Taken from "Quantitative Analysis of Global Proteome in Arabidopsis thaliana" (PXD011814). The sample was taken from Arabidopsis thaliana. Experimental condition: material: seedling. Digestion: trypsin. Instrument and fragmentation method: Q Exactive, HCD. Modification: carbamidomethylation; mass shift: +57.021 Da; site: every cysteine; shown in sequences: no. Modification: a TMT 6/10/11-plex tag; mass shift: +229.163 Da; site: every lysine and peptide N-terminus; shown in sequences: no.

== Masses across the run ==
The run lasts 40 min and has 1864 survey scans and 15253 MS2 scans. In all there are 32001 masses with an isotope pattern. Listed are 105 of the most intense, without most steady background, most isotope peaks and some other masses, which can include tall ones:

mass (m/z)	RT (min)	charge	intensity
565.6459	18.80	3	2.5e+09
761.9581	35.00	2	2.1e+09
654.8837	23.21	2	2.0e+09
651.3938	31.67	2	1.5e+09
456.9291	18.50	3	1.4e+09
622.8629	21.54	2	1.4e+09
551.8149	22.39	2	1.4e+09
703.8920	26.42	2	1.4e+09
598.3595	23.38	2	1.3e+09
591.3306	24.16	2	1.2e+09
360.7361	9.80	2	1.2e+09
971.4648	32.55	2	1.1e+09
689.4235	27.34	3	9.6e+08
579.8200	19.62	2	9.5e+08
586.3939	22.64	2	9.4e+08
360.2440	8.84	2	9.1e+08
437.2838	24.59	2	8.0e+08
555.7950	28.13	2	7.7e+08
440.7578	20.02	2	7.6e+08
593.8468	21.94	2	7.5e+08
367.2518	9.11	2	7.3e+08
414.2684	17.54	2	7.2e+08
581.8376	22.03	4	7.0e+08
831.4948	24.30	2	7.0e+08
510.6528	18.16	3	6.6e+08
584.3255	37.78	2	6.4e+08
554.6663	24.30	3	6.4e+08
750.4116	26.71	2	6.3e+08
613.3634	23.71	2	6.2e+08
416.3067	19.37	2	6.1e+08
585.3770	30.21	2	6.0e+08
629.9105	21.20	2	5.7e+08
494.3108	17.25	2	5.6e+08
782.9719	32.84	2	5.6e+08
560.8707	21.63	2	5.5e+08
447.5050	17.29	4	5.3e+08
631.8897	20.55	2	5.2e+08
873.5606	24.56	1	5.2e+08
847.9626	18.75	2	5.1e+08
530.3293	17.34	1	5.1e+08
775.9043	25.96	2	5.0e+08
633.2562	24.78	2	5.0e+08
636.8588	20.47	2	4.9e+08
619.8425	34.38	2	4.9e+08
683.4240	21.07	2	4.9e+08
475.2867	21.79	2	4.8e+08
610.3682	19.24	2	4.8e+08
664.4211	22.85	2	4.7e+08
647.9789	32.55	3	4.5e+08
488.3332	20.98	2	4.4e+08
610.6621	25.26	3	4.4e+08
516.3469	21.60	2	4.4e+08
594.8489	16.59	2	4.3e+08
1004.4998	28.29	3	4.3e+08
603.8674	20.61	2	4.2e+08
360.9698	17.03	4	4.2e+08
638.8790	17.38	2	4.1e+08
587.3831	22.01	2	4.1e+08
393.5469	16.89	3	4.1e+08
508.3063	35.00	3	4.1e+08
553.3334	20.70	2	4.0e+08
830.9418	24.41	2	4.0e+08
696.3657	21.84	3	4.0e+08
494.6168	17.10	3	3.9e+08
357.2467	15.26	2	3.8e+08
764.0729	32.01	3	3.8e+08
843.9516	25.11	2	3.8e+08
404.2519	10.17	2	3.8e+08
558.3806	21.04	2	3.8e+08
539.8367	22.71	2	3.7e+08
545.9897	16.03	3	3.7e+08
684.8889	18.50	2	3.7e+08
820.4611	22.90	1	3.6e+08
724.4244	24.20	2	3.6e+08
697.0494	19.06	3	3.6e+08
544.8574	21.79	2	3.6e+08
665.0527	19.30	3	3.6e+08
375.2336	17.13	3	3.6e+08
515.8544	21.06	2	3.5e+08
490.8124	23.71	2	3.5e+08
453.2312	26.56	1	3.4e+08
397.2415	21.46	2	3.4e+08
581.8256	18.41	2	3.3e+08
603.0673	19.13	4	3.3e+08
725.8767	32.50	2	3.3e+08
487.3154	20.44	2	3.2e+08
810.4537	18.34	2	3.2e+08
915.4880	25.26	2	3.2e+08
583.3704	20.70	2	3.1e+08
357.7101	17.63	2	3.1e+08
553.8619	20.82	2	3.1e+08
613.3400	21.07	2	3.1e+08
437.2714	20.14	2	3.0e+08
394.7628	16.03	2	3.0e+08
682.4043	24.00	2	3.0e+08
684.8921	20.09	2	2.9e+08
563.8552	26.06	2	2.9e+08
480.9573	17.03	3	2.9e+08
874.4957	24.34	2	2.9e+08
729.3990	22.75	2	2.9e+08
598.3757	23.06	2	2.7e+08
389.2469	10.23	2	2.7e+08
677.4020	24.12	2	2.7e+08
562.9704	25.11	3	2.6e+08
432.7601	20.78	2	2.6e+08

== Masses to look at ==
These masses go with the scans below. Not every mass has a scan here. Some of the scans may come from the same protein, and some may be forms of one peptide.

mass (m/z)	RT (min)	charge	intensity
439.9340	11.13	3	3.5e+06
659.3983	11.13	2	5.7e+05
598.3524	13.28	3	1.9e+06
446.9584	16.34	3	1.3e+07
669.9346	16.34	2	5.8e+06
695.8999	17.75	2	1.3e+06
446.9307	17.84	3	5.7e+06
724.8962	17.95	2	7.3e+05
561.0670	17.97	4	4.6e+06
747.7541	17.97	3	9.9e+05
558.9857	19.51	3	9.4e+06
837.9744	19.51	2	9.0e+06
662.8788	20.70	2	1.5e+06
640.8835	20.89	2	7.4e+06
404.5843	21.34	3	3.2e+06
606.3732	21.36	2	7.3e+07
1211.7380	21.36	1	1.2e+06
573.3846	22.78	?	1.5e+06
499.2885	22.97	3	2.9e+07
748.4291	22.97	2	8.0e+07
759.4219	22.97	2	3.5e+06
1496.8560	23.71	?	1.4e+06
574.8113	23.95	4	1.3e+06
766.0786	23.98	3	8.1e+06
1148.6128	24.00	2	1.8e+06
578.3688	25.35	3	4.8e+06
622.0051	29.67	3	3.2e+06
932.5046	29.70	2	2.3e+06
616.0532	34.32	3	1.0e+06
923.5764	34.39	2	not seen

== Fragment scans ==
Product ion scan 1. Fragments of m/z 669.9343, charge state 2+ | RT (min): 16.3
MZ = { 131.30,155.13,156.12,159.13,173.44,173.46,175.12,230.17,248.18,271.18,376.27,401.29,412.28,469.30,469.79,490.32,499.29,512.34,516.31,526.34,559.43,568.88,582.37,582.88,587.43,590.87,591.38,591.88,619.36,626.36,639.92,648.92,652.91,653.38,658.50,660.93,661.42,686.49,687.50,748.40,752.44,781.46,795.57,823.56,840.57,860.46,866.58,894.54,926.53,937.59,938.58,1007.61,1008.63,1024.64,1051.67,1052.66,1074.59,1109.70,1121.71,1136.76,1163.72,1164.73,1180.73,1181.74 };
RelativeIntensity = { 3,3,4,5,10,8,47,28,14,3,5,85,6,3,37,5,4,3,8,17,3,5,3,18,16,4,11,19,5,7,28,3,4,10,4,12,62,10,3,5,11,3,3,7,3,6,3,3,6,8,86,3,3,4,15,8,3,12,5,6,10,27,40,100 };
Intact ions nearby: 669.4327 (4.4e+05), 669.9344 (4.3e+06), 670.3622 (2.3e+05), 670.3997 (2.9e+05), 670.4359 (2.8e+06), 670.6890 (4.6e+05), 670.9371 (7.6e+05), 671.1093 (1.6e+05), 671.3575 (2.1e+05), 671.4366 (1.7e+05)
Fragment ions: 938.58 -> b4; 401.29 -> y3; 661.42 -> precursor-NH3++; 175.12 -> y1; 469.79 -> b4++; 230.17 -> cleaved tag; 1164.73 -> b6; 582.88 -> b6++; 526.34 -> b5++; 587.43 -> b1; 1051.67 -> b5; 660.93 -> precursor-H2O++; 752.44 -> y6; 686.49 -> b2; 653.38 -> y5; 516.31 -> y4; 823.56 -> b3; 1136.76 -> a6; 658.50 -> a2; 499.29 -> y4-NH3; 559.43 -> a1; 271.18 -> y2-NH3; 795.57 -> a3
First choice: KVHDLLR
Confidence: 0.99

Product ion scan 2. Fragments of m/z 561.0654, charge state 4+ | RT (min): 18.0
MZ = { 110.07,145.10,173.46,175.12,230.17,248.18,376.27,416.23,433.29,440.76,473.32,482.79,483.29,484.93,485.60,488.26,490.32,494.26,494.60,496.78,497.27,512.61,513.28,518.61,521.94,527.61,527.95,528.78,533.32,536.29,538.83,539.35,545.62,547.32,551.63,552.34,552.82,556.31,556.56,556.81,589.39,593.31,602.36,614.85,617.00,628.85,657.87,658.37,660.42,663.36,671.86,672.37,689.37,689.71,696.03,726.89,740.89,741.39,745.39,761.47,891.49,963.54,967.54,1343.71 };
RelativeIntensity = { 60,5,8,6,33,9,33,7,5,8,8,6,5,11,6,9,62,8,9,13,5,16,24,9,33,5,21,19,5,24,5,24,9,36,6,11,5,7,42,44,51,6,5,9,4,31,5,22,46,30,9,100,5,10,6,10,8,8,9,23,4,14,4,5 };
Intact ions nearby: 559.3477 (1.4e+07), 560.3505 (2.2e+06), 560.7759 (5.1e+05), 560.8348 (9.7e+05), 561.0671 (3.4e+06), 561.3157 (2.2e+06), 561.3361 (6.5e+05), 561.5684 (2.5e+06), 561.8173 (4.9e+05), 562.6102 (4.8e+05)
Fragment ions: 672.37 -> b7++; 490.32 -> y2; 110.07 -> imm H; 589.39 -> y3; 660.42 -> y4; 556.81 -> precursor-NH3++++; 556.56 -> precursor-H2O++++; 547.32 -> b5++; 376.27 -> y1; 230.17 -> cleaved tag; 628.85 -> b6++; 663.36 -> b7-H2O++; 761.47 -> y5; 527.95 -> b9+++; 494.60 -> b8+++ isotope; 494.26 -> b8+++; 440.76 -> y6-H2O++; 741.39 -> b8++ isotope; 740.89 -> b8++; 482.79 -> b4++; 551.63 -> b10+++; 1343.71 -> b7
First choice: FKTEEYSHTAVNK
Confidence: 0.99

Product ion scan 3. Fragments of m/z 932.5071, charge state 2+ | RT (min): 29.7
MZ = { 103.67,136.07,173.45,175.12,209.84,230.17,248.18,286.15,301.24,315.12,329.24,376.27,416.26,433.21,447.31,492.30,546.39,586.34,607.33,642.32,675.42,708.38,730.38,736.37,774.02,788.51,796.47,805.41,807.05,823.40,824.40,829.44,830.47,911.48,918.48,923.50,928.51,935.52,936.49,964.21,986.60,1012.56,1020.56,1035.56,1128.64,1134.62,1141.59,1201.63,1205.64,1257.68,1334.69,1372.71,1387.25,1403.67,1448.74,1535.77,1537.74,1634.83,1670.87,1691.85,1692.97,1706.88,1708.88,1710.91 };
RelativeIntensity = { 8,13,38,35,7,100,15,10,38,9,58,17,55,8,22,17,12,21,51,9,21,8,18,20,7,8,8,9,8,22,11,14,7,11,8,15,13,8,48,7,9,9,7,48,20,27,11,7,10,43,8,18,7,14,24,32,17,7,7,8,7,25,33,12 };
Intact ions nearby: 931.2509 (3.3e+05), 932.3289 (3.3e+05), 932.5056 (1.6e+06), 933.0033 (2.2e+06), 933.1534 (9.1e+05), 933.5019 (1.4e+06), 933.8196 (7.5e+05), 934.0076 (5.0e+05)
Fragment ions: 230.17 -> cleaved tag; 329.24 -> b1; 416.26 -> y3; 607.33 -> b3; 1035.56 -> b7; 936.49 -> b6; 1257.68 -> y11; 301.24 -> a1; 175.12 -> y1; 1535.77 -> y13; 1134.62 -> b8; 1448.74 -> b11; 823.40 -> b5; 736.37 -> b4; 1128.64 -> y10; 730.38 -> y6; 1372.71 -> y12; 492.30 -> b2; 923.50 -> precursor-H2O++; 829.44 -> y7; 136.07 -> imm Y; 928.51 -> y8; 911.48 -> y8-NH3; 1205.64 -> b9; 286.15 -> y2-NH3; 642.32 -> y5-NH3; 918.48 -> b6-H2O
First choice: VYDESLVVAQDLQR
Confidence: 0.99

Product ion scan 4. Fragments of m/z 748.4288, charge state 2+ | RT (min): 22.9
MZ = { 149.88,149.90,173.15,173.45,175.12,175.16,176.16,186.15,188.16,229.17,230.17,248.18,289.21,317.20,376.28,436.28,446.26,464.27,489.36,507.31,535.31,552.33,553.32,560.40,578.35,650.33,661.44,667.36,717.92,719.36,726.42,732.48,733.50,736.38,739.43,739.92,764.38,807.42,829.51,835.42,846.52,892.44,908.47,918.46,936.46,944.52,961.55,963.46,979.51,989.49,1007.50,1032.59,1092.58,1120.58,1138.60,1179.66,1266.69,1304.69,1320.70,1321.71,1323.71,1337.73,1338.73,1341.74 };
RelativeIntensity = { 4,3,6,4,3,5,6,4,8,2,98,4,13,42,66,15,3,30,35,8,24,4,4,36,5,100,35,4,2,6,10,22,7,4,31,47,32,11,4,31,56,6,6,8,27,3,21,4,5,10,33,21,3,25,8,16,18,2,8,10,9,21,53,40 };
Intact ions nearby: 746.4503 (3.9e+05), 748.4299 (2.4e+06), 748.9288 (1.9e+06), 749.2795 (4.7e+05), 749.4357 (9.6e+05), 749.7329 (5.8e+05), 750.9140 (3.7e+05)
Fragment ions: 650.33 -> b4; 230.17 -> cleaved tag; 376.28 -> y1; 846.52 -> y6; 739.92 -> precursor-NH3++; 317.20 -> b1; 560.40 -> y3; 489.36 -> y2; 661.44 -> y4; 1007.50 -> b8; 764.38 -> b5; 739.43 -> precursor-H2O++; 835.42 -> b6; 464.27 -> b2; 936.46 -> b7; 1120.58 -> b9; 535.31 -> b3; 732.48 -> y5; 1032.59 -> y8; 961.55 -> y7; 1179.66 -> y9; 436.28 -> a2; 289.21 -> a1; 807.42 -> a6; 989.49 -> b8-H2O; 507.31 -> a3; 918.46 -> b7-H2O; 908.47 -> a7; 979.51 -> a8; 736.38 -> a5; 446.26 -> b2-H2O; 944.52 -> y7-NH3; 1092.58 -> a9
First choice: SFADNATALK
Confidence: 0.99

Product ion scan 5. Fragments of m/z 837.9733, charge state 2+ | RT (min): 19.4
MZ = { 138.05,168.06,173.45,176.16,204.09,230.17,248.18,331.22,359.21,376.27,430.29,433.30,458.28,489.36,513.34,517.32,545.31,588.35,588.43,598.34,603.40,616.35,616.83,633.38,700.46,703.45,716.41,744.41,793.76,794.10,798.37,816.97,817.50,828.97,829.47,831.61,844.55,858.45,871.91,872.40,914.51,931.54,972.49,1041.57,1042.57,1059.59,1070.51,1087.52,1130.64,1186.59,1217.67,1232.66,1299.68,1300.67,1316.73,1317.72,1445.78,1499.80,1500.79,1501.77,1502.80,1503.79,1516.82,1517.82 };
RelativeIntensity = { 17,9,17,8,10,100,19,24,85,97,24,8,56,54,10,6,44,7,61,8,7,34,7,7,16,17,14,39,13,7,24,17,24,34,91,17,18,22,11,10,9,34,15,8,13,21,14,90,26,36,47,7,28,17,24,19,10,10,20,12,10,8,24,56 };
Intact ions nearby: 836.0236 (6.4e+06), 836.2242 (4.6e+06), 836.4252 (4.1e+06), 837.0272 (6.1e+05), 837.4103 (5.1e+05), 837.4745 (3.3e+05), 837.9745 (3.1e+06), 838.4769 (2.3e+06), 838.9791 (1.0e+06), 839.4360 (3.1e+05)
Fragment ions: 230.17 -> cleaved tag; 376.27 -> y1; 829.47 -> precursor-NH3++; 1087.52 -> b8; 359.21 -> b1; 588.43 -> y3; 458.28 -> b2; 489.36 -> y2; 1217.67 -> y9; 545.31 -> b3; 744.41 -> b5; 1186.59 -> b9; 616.35 -> b4; 828.97 -> precursor-H2O++; 931.54 -> y6; 1299.68 -> b10; 1130.64 -> y8; 817.50 -> y5; 1316.73 -> y10; 430.29 -> a2; 331.22 -> a1; 858.45 -> b6; 1059.59 -> y7; 703.45 -> y4; 972.49 -> b7; 716.41 -> a5; 1042.57 -> y7-NH3; 914.51 -> y6-NH3; 598.34 -> b4-H2O; 588.35 -> a4; 517.32 -> a3
First choice: EVSAQNNDVLK
Confidence: 0.99

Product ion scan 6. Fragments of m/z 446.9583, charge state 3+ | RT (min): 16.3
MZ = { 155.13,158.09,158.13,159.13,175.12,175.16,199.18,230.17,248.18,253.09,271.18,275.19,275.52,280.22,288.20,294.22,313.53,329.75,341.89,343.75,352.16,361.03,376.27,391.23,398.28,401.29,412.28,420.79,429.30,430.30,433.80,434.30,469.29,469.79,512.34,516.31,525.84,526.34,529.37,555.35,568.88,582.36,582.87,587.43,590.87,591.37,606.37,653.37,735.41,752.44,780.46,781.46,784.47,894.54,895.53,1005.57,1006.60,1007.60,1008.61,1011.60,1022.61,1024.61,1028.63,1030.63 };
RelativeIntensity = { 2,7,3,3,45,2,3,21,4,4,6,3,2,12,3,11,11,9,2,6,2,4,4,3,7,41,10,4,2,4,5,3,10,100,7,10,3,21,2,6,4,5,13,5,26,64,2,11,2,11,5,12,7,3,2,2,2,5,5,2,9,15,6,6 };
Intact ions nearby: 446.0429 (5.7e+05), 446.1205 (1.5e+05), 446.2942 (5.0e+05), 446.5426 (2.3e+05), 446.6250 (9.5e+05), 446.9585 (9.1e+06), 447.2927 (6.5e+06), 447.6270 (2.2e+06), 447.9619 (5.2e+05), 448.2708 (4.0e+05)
The same neutral mass as scan 1, in a different charge state and at about the same time. Shared peaks include scan 1's b1, b4++, b5++, y1, y3, y4, y5 and y6.
Fragment ions: 469.79 -> b4++; 175.12 -> y1; 401.29 -> y3; 526.34 -> b5++; 230.17 -> cleaved tag; 752.44 -> y6; 294.22 -> b1++; 653.37 -> y5; 412.28 -> b3++; 516.31 -> y4; 158.09 -> y1-NH3; 343.75 -> b2++; 271.18 -> y2-NH3; 587.43 -> b1; 253.09 -> int HD; 288.20 -> y2; 352.16 -> int VHD; 735.41 -> y6-NH3
First choice: KVHDLLR
Confidence: 0.99

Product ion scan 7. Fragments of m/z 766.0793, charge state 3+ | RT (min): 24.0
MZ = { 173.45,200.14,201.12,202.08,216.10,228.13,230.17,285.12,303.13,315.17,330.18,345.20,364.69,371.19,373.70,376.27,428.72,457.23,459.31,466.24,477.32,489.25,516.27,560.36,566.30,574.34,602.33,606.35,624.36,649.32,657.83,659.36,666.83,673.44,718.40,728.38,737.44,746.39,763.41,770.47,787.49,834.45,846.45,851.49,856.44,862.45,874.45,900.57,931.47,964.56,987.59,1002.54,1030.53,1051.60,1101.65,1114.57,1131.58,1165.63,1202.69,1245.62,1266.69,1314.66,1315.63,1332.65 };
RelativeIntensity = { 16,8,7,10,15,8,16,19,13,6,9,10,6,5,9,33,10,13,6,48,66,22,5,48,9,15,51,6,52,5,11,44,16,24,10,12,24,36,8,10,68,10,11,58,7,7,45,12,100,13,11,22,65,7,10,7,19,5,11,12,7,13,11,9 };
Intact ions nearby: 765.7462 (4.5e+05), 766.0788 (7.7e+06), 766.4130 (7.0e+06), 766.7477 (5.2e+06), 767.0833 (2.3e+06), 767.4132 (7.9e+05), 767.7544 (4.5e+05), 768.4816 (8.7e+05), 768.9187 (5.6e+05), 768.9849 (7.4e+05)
Fragment ions: 931.47 -> b8; 787.49 -> y5-CH4SO; 477.32 -> y2; 1030.53 -> b9; 851.49 -> y5; 624.36 -> y3; 602.33 -> b4; 560.36 -> y3-CH4SO; 874.45 -> b7; 659.36 -> b5; 746.39 -> b6; 376.27 -> y1; 737.44 -> y4; 673.44 -> y4-CH4SO; 1002.54 -> a9; 489.25 -> b3; 1131.58 -> b10; 285.12 -> int TNS-H2O; 230.17 -> cleaved tag; 216.10 -> int SQ; 574.34 -> a4; 303.13 -> int TNS; 1314.66 -> b12-H2O; 964.56 -> y6; 1245.62 -> b11; 728.38 -> b6-H2O; 900.57 -> y6-CH4SO; 1202.69 -> y9-CH4SO; 1315.63 -> b12-NH3; 846.45 -> a7; 345.20 -> b1; 1101.65 -> y8-CH4SO; 202.08 -> int NS; 834.45 -> y5-NH3; 1332.65 -> b12; 200.14 -> int IN-CO; 228.13 -> int IN; 1051.60 -> y7; 856.44 -> b7-H2O; 201.12 -> int VT; 1114.57 -> b10-NH3; 1266.69 -> y9; 459.31 -> y2-H2O; 315.17 -> int VTN; 606.35 -> y3-H2O; 1165.63 -> y8
First choice: DSGIGSQGVTNSINLM(+15.99)TK
Confidence: 0.99

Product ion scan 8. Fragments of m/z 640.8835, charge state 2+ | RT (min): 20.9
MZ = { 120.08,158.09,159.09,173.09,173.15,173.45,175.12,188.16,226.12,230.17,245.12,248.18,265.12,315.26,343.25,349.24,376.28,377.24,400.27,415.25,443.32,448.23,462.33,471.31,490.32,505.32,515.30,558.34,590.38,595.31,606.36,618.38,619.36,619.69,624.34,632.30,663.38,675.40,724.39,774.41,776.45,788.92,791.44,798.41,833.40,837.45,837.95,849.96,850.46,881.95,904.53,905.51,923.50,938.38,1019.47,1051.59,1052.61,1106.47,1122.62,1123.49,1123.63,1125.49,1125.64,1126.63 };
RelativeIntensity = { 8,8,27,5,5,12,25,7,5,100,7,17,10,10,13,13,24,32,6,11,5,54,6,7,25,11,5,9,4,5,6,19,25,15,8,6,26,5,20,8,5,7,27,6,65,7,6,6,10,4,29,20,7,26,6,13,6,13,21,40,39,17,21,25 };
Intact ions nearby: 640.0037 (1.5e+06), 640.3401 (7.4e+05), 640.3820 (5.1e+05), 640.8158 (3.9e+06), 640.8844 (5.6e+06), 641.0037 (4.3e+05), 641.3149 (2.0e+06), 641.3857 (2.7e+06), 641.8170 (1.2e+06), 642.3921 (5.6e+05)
Fragment ions: 230.17 -> cleaved tag; 377.24 -> b1; 904.53 -> y6; 791.44 -> y5; 663.38 -> y4; 490.32 -> b2; 376.28 -> y1; 618.38 -> b3; 349.24 -> a1; 505.32 -> y2; 120.08 -> imm F; 774.41 -> y5-NH3; 606.36 -> y3; 462.33 -> a2; 776.45 -> b5; 675.40 -> b4; 590.38 -> a3
First choice: FIQGTEK
Confidence: 0.99
Probable second peptide in the scan: LGASCDWSR, charge 2, m/z 640.82; its peaks: 175.12 -> y1; 400.27 -> b2; 448.23 -> y3; 471.31 -> b3; 558.34 -> b4; 833.40 -> b6; 938.38 -> y8; 1019.47 -> b7

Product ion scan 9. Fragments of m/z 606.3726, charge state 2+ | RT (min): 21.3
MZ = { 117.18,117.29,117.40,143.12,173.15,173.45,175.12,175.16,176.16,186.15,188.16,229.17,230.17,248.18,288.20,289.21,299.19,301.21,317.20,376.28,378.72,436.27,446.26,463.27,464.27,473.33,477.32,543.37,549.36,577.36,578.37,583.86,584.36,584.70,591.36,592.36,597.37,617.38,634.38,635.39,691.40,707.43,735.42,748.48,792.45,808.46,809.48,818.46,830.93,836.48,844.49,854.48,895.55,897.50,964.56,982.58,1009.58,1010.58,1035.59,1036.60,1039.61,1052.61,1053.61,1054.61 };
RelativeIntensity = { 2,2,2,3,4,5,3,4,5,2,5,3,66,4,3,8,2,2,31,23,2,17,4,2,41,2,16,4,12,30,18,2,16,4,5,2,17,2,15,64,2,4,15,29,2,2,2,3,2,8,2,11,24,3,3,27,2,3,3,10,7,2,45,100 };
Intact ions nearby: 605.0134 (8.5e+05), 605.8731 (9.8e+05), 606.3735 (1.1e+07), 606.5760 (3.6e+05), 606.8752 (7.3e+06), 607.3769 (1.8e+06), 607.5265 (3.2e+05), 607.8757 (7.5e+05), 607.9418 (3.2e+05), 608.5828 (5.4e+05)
Fragment ions: 230.17 -> cleaved tag; 635.39 -> y4; 464.27 -> b2; 317.20 -> b1; 577.36 -> b3; 748.48 -> y5; 895.55 -> y6; 376.28 -> y1; 578.37 -> y3; 436.27 -> a2; 597.37 -> precursor-H2O++; 477.32 -> y2; 735.42 -> b5; 634.38 -> b4; 549.36 -> a3; 289.21 -> a1; 836.48 -> b6; 707.43 -> a5; 446.26 -> b2-H2O; 818.46 -> b6-H2O; 617.38 -> y4-H2O
First choice: SFIGTTK
Confidence: 0.99

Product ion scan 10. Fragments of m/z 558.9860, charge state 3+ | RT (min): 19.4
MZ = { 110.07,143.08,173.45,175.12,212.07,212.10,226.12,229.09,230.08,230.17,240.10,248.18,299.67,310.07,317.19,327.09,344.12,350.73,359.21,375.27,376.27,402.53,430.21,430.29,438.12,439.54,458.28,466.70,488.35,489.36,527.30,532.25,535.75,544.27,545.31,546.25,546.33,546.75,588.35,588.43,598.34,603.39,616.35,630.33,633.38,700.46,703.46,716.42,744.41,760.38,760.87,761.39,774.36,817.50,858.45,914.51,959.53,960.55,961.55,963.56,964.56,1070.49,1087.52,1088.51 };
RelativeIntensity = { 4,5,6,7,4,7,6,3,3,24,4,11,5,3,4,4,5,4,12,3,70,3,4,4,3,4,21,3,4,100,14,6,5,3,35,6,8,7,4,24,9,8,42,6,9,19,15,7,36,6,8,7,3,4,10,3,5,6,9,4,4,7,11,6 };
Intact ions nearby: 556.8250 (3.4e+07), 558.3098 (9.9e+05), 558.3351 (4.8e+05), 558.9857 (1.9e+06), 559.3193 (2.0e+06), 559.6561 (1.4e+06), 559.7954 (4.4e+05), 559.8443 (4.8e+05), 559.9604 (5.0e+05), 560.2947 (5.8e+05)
Same neutral mass as scan 5, at another charge and at about the same time. The peaks in common include that scan's b5, b6, b8, y1, y2, y3, y4 and y5.
Fragment ions: 489.36 -> y2; 376.27 -> y1; 616.35 -> b4; 744.41 -> b5; 545.31 -> b3; 230.17 -> cleaved tag; 588.43 -> y3; 458.28 -> b2; 703.46 -> y4; 527.30 -> b3-H2O; 359.21 -> b1; 1087.52 -> b8; 858.45 -> b6; 598.34 -> b4-H2O; 1070.49 -> b8-NH3; 716.42 -> a5; 344.12 -> int NND; 430.29 -> a2; 817.50 -> y5; 229.09 -> int NN; 914.51 -> y6-NH3; 230.08 -> int ND
First choice: EVSAQNNDVLK
Confidence: 0.99

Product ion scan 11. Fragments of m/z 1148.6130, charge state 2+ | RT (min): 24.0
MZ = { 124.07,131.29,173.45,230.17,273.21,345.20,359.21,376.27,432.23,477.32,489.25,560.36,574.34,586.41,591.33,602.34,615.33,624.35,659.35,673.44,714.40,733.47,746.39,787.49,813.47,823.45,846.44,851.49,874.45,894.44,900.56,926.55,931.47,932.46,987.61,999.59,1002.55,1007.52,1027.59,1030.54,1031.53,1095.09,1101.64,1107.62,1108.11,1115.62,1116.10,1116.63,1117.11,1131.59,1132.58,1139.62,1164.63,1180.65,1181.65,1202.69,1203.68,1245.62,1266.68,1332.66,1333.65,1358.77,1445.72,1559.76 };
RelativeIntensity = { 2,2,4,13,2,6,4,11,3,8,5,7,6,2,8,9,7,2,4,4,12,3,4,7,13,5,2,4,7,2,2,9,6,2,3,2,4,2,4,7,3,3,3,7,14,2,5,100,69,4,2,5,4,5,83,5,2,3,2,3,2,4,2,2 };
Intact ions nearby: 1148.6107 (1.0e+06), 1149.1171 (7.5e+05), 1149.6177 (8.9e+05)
Same neutral mass as scan 7, in a different charge state and at about the same time. Recurring here: scan 7's b10, b11, b12, y1, y2, y3, y5 and y9.
Fragment ions: 230.17 -> cleaved tag; 376.27 -> y1; 602.34 -> b4; 477.32 -> y2; 874.45 -> b7; 787.49 -> y5-CH4SO; 1030.54 -> b9; 560.36 -> y3-CH4SO; 931.47 -> b8; 574.34 -> a4; 345.20 -> b1; 1202.69 -> y9-CH4SO; 489.25 -> b3; 1139.62 -> precursor-H2O++; 746.39 -> b6; 673.44 -> y4-CH4SO; 1131.59 -> b10; 659.35 -> b5; 851.49 -> y5; 1002.55 -> a9; 1101.64 -> y8-CH4SO; 1332.66 -> b12; 1245.62 -> b11; 432.23 -> b2; 1445.72 -> b13; 1266.68 -> y9; 1559.76 -> b14; 624.35 -> y3
First choice: DSGIGSQGVTNSINLM(+15.99)TK
Confidence: 0.99

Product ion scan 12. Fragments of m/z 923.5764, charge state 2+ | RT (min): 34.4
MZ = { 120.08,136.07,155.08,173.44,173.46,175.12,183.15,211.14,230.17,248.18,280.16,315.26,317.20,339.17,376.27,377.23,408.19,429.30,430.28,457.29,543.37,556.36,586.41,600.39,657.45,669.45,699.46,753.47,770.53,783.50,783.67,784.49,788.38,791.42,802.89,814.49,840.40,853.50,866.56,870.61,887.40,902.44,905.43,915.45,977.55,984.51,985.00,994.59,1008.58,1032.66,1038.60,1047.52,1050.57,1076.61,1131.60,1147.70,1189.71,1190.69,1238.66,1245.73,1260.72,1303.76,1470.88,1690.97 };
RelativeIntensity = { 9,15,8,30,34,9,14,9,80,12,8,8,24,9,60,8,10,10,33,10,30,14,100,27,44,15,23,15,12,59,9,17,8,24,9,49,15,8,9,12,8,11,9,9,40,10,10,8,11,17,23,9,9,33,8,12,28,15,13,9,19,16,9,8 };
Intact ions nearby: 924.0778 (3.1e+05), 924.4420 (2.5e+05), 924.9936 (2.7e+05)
Fragment ions: 586.41 -> y3; 230.17 -> cleaved tag; 376.27 -> y1; 814.49 -> b6; 657.45 -> y4; 977.55 -> b7; 430.28 -> b2; 1076.61 -> b8; 543.37 -> b3; 1189.71 -> b9; 600.39 -> b4; 317.20 -> b1; 699.46 -> b5; 1260.72 -> b10; 1032.66 -> y7; 1303.76 -> y10; 136.07 -> imm Y; 183.15 -> int PL-CO; 770.53 -> y5; 1147.70 -> y8; 1470.88 -> b12; 211.14 -> int PL
First choice: SLLGVDYVIAPLK
Confidence: 0.99

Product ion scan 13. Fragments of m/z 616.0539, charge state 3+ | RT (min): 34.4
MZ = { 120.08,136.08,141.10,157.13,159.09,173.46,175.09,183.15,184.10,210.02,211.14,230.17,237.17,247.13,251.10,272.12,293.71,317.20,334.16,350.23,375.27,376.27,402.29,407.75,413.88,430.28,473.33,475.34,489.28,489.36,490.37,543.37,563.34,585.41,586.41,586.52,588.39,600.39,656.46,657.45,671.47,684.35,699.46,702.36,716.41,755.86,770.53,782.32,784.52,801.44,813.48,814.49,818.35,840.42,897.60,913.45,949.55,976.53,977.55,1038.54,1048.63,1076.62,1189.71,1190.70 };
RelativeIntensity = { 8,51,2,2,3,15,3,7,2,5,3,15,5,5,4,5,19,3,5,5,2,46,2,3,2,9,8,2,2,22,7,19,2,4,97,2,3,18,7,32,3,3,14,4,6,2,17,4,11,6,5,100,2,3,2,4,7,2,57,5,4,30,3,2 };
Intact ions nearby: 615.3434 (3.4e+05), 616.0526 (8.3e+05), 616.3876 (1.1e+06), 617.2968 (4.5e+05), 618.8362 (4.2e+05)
Same neutral mass as scan 12, at another charge and at about the same time. The peaks in common include that scan's b5, b6, b7, b8, y1, y3, y4 and y5.
Fragment ions: 814.49 -> b6; 586.41 -> y3; 977.55 -> b7; 136.08 -> imm Y; 376.27 -> y1; 657.45 -> y4; 1076.62 -> b8; 489.36 -> y2; 293.71 -> y3++; 543.37 -> b3; 600.39 -> b4; 770.53 -> y5; 230.17 -> cleaved tag; 699.46 -> b5; 430.28 -> b2; 949.55 -> a7; 183.15 -> int PL-CO; 272.12 -> int GVD; 1048.63 -> a8; 671.47 -> a5; 317.20 -> b1; 211.14 -> int PL; 402.29 -> a2
First choice: SLLGVDYVIAPLK
Confidence: 0.99

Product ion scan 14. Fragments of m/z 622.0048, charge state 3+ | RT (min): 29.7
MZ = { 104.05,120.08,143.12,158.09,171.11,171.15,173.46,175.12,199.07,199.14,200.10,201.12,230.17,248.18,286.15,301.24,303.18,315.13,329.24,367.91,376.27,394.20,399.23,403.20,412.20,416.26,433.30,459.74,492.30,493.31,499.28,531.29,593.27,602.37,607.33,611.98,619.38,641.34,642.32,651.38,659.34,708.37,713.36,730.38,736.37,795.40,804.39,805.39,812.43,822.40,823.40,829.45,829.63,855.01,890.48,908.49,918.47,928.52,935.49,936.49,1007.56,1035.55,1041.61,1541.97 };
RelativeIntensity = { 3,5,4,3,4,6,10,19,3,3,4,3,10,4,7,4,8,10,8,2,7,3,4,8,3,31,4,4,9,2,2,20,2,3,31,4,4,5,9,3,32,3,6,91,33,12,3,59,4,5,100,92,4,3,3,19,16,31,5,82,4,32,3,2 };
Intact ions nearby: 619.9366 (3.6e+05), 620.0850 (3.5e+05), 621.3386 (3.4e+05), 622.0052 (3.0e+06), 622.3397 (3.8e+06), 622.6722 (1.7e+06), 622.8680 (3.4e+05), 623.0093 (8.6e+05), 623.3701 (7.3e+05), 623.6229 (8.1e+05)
Same neutral mass as scan 3, in a different charge state and at about the same time. The peaks in common include that scan's b5, b6, b7, y1, y3, y6, y7 and y8.
Fragment ions: 823.40 -> b5; 829.45 -> y7; 730.38 -> y6; 936.49 -> b6; 805.39 -> b5-H2O; 736.37 -> b4; 659.34 -> y5; 1035.55 -> b7; 607.33 -> b3; 928.52 -> y8; 416.26 -> y3; 531.29 -> y4; 175.12 -> y1; 908.49 -> a6; 918.47 -> b6-H2O; 795.40 -> a5; 230.17 -> cleaved tag; 315.13 -> int AQD; 642.32 -> y5-NH3; 492.30 -> b2; 329.24 -> b1; 303.18 -> y2; 286.15 -> y2-NH3; 713.36 -> y6-NH3; 171.15 -> int VV-CO; 641.34 -> y5-H2O; 301.24 -> a1; 171.11 -> int VA; 1007.56 -> a7; 200.10 -> int AQ; 812.43 -> y7-NH3; 143.12 -> int VA-CO; 399.23 -> y3-NH3; 708.37 -> a4; 158.09 -> y1-NH3; 201.12 -> int SL; 1041.61 -> y9; 199.14 -> int VV
First choice: VYDESLVVAQDLQR
Confidence: 0.99

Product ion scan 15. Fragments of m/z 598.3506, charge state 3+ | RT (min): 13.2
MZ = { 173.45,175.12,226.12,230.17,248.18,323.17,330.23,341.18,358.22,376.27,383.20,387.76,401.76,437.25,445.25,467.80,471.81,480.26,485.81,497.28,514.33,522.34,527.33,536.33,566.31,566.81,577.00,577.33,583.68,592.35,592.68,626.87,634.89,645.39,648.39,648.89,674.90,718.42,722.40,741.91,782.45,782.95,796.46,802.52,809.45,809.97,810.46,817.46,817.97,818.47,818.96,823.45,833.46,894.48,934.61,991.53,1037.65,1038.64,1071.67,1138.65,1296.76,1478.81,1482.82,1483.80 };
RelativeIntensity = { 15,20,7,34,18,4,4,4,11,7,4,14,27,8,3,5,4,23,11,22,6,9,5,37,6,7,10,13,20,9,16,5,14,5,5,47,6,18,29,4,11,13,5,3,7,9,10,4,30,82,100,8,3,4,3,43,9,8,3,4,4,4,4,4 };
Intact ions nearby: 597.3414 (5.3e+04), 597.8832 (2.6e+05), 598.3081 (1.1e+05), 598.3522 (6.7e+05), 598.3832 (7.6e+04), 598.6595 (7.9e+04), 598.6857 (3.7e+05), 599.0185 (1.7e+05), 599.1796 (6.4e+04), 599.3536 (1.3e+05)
Fragment ions: 648.89 -> b8++; 991.53 -> y9; 536.33 -> b6++; 230.17 -> cleaved tag; 722.40 -> y6; 401.76 -> b3++; 480.26 -> y4-NH3; 497.28 -> y4; 175.12 -> y1; 718.42 -> y11++; 592.68 -> precursor-NH3+++; 485.81 -> b5++; 358.22 -> b1; 592.35 -> precursor-H2O+++; 809.97 -> b11++; 823.45 -> y7; 226.12 -> int PQ; 674.90 -> y10++; 527.33 -> b6-H2O++; 323.17 -> int PQP; 894.48 -> y8; 330.23 -> a1; 383.20 -> y3-NH3; 1296.76 -> b8; 802.52 -> b3; 1071.67 -> b6
First choice: QSKPATPQPPQR
Confidence: 0.99

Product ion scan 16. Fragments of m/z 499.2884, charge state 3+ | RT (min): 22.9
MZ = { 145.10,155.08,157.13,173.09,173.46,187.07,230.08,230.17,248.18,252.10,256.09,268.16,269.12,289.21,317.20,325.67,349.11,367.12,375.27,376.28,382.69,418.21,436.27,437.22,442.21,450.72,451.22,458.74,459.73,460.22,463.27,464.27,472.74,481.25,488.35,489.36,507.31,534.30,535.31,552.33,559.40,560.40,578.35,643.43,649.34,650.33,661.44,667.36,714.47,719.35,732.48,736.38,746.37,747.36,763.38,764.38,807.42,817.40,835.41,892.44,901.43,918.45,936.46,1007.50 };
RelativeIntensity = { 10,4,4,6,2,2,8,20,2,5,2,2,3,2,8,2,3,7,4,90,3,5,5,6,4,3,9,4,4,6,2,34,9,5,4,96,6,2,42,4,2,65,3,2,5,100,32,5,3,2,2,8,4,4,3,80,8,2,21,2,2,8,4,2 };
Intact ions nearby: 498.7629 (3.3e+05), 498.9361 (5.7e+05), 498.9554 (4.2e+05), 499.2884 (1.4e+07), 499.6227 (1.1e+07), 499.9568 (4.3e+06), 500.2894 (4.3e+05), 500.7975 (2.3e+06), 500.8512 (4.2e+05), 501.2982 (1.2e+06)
Same neutral mass as scan 4, in a different charge state and at about the same time. Recurring here: that scan's b6, b7, b8, y1, y2, y3, y4 and y5.
Fragment ions: 650.33 -> b4; 489.36 -> y2; 376.28 -> y1; 764.38 -> b5; 560.40 -> y3; 535.31 -> b3; 464.27 -> b2; 661.44 -> y4; 835.41 -> b6; 230.17 -> cleaved tag; 145.10 -> int AT-CO; 317.20 -> b1; 918.45 -> b7-H2O; 230.08 -> int DN; 807.42 -> a6; 736.38 -> a5; 173.09 -> int AT; 507.31 -> a3; 436.27 -> a2; 155.08 -> int AT-H2O; 746.37 -> b5-H2O; 936.46 -> b7; 714.47 -> y5-H2O; 643.43 -> y4-H2O; 817.40 -> b6-H2O; 732.48 -> y5; 187.07 -> int AD; 1007.50 -> b8; 289.21 -> a1
First choice: SFADNATALK
Confidence: 0.99

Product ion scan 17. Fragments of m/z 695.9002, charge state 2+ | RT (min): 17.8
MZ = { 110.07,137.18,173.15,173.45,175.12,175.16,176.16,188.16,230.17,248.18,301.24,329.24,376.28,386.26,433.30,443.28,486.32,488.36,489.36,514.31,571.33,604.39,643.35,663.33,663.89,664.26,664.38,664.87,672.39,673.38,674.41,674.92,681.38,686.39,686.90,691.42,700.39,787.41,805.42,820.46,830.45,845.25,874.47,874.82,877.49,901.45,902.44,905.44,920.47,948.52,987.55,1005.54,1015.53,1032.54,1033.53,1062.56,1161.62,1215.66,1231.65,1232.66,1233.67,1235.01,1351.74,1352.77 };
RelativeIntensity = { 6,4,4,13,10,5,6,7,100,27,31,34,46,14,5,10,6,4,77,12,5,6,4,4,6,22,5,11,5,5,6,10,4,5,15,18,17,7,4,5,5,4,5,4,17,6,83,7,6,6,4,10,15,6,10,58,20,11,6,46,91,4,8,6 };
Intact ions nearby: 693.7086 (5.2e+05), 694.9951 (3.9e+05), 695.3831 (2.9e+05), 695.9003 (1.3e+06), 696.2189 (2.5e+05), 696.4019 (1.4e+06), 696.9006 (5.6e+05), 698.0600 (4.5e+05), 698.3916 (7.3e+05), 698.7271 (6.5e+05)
Fragment ions: 230.17 -> cleaved tag; 902.44 -> b8; 489.36 -> y2; 1062.56 -> y9; 376.28 -> y1; 329.24 -> b1; 301.24 -> a1; 691.42 -> y4; 877.49 -> y6; 700.39 -> b6; 1015.53 -> b9; 686.90 -> precursor-H2O++; 386.26 -> b2; 514.31 -> b4; 1005.54 -> y8; 443.28 -> b3; 787.41 -> b7; 486.32 -> a4; 604.39 -> y3; 948.52 -> y7; 571.33 -> b5; 820.46 -> y5; 672.39 -> a6
First choice: VGGAGESDIK
Confidence: 0.99

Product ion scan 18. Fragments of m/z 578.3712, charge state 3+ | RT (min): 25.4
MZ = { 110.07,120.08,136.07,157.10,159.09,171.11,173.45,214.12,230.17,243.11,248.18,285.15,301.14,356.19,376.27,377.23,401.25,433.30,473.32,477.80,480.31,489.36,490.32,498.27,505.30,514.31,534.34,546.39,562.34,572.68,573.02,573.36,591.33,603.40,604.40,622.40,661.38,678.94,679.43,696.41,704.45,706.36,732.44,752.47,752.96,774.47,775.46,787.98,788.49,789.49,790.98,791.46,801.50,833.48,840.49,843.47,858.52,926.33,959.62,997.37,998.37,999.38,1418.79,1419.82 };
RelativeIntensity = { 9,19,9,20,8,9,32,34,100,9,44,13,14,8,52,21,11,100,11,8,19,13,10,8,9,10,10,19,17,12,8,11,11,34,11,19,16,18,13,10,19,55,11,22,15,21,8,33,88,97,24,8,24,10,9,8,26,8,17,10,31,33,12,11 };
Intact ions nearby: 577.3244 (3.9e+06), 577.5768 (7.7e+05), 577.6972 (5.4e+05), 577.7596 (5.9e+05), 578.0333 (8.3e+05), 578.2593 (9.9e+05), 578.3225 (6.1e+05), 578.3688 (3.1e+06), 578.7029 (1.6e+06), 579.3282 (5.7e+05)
Fragment ions: 230.17 -> cleaved tag; 376.27 -> y1; 774.47 -> b5; 377.23 -> b1; 120.08 -> imm F; 622.40 -> y7++; 480.31 -> y4++; 678.94 -> y8++; 959.62 -> y4; 661.38 -> b4; 679.43 -> b8++; 572.68 -> precursor-NH3+++; 490.32 -> b2
First choice: FLGNLPEKK
Confidence: 0.40
Other candidates: something else, probability 0.60

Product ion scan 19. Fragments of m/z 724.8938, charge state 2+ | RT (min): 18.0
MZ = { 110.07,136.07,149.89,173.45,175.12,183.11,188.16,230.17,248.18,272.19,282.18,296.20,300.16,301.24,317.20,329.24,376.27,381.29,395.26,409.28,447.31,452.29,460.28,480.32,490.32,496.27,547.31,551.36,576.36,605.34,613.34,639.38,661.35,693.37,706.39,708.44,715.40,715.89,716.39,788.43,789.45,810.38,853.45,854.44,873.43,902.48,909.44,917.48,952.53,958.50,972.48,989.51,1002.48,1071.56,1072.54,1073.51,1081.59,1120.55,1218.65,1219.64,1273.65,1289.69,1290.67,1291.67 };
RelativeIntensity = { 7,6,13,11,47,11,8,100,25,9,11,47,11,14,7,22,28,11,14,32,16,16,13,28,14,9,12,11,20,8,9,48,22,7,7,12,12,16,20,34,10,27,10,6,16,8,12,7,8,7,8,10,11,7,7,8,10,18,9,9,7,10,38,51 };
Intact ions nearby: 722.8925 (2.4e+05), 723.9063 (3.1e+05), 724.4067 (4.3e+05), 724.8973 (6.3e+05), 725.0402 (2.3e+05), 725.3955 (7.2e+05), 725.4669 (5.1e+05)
Fragment ions: 230.17 -> cleaved tag; 788.43 -> y5; 376.27 -> y1; 661.35 -> b4; 329.24 -> b1; 576.36 -> y3; 716.39 -> precursor-NH3++; 1120.55 -> y8; 873.43 -> b6; 715.89 -> precursor-H2O++; 447.31 -> y2; 301.24 -> a1; 460.28 -> b2; 547.31 -> b3; 1002.48 -> b7; 989.51 -> y7; 1073.51 -> b8; 902.48 -> y6; 972.48 -> y7-NH3
First choice: VMSNPDEAK
Confidence: 0.99

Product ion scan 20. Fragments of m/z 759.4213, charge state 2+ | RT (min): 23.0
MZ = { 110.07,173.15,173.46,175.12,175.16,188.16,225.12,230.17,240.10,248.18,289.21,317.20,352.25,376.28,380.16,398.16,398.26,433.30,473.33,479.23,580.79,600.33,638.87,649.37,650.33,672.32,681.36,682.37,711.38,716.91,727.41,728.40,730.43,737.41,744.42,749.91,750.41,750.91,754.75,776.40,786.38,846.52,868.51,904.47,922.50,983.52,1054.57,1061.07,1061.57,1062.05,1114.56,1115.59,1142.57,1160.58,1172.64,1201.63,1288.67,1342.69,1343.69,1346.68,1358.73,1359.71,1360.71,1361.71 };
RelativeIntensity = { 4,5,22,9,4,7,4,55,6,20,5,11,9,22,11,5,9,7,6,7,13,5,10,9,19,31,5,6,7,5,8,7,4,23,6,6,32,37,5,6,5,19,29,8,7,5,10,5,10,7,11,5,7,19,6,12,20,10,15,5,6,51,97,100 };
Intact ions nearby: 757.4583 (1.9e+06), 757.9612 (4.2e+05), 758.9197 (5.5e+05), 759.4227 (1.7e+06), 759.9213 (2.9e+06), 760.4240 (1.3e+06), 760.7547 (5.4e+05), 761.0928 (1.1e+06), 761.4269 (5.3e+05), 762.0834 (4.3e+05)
Relative to scan 16, the neutral mass is about 21.98 Da heavier. The peaks in common include scan 16's b1 and y1. Moved by the same mass: scan 16's b4 to 672.32.
Fragment ions: 230.17 -> cleaved tag; 750.91 -> precursor-NH3++; 750.41 -> precursor-H2O++; 672.32 -> b4; 376.28 -> y1; 846.52 -> y6; 1201.63 -> y9; 317.20 -> b1; 1054.57 -> y8; 1142.57 -> b9; 289.21 -> a1
First choice: SFADNATALK and a sodium ion in place of a proton (+21.982 Da), position not fixed by the fragments
Confidence: 0.60
Other candidates: something else, probability 0.40

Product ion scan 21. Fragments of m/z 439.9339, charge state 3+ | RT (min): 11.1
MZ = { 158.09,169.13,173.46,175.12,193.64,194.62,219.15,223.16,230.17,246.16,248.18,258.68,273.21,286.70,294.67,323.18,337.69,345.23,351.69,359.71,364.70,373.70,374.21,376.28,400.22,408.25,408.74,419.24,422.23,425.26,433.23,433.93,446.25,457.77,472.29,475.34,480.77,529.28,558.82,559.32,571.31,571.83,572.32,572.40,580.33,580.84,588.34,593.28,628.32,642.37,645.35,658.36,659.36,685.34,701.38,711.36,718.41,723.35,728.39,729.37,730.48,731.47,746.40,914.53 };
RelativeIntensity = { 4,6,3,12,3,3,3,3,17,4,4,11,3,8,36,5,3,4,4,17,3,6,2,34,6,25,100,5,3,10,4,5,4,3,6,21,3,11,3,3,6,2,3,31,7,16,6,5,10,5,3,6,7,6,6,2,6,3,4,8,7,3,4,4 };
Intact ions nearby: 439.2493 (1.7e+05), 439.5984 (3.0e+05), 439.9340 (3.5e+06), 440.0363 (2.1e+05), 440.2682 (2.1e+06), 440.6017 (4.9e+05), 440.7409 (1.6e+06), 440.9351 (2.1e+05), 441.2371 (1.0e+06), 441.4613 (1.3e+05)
Fragment ions: 294.67 -> b3++; 376.28 -> y1; 572.40 -> y3; 475.34 -> y2; 230.17 -> cleaved tag; 628.32 -> b4-NH3; 286.70 -> y3++; 729.37 -> b5-NH3; 373.70 -> b5++; 571.31 -> b3-NH3; 718.41 -> a5; 323.18 -> b4++; 433.93 -> precursor-H2O+++; 728.39 -> b5-H2O; 746.40 -> b5; 457.77 -> y7-H2O++; 422.23 -> b6++; 193.64 -> b1++; 364.70 -> b5-H2O++; 645.35 -> b4
First choice: RSDGTPVK
Confidence: 0.99

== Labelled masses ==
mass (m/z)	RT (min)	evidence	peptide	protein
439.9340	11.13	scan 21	RSDGTPVK	PURA
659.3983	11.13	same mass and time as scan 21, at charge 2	RSDGTPVK	PURA
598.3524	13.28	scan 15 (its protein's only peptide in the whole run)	QSKPATPQPPQR	At5g09770 (Q8LD39) (rests on one peptide)
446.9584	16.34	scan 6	KVHDLLR	transaldolase (F4IC59)
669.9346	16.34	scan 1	KVHDLLR	transaldolase (F4IC59)
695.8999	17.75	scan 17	VGGAGESDIK	Nucleic acid-binding, OB-fold-like protein (Q93VB0)
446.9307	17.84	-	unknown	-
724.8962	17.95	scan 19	VMSNPDEAK	hypothetical protein (A0A7G2EH42)
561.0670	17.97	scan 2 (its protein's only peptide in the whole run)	FKTEEYSHTAVNK	CINV1 (rests on one peptide)
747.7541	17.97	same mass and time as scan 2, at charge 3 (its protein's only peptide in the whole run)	FKTEEYSHTAVNK	CINV1 (rests on one peptide)
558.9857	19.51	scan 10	EVSAQNNDVLK	Nucleic acid-binding, OB-fold-like protein (Q93VB0)
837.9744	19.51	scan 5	EVSAQNNDVLK	Nucleic acid-binding, OB-fold-like protein (Q93VB0)
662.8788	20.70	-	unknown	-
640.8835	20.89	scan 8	FIQGTEK	hypothetical protein (A0A7G2EH42)
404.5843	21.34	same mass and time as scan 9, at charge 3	SFIGTTK	PURA
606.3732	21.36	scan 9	SFIGTTK	PURA
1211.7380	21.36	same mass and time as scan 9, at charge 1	SFIGTTK	PURA
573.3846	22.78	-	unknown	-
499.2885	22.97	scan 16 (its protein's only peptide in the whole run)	SFADNATALK	VIPP1 (rests on one peptide)
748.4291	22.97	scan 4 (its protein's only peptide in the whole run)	SFADNATALK	VIPP1 (rests on one peptide)
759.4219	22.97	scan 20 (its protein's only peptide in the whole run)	SFADNATALK with a sodium ion in place of a proton (+21.982 Da) (unlocalised) (uncertain)	VIPP1, if the peptide is right (rests on one peptide)
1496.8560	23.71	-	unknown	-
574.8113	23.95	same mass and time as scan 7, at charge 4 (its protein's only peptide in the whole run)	DSGIGSQGVTNSINLM(+15.99)TK	ALDH11A3 (rests on one peptide)
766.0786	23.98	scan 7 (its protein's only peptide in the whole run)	DSGIGSQGVTNSINLM(+15.99)TK	ALDH11A3 (rests on one peptide)
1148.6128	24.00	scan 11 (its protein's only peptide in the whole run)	DSGIGSQGVTNSINLM(+15.99)TK	ALDH11A3 (rests on one peptide)
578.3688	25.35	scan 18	FLGNLPEKK (only a guess)	hypothetical protein (A0A7G2EH42), if the peptide is right
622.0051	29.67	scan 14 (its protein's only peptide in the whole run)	VYDESLVVAQDLQR	CYP71 (rests on one peptide)
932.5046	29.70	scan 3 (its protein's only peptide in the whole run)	VYDESLVVAQDLQR	CYP71 (rests on one peptide)
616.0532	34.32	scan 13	SLLGVDYVIAPLK	transaldolase (F4IC59)
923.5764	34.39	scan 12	SLLGVDYVIAPLK	transaldolase (F4IC59)

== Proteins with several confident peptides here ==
- Scans 1, 6, 12 and 13: 2 peptides of transaldolase (At1g12230, F4IC59). These scans cover residues 202-208 and 330-342 of its 427 residues.
- Scans 5, 10 and 17: 2 peptides of Nucleic acid-binding, OB-fold-like protein (At2g40660, Q93VB0). These scans cover residues 25-34 and 47-57 of its 389 residues.
- Scans 8 and 19: 2 peptides of hypothetical protein (AT9943_LOCUS10644, A0A7G2EH42). These scans cover residues 645-651 and 1931-1939 of its 1976 residues. Scan 18 may belong here too.
- Scans 9 and 21: 2 peptides of Adenylosuccinate synthetase, chloroplastic (PURA, Q96529). These scans cover residues 190-196 and 414-421 of its 490 residues.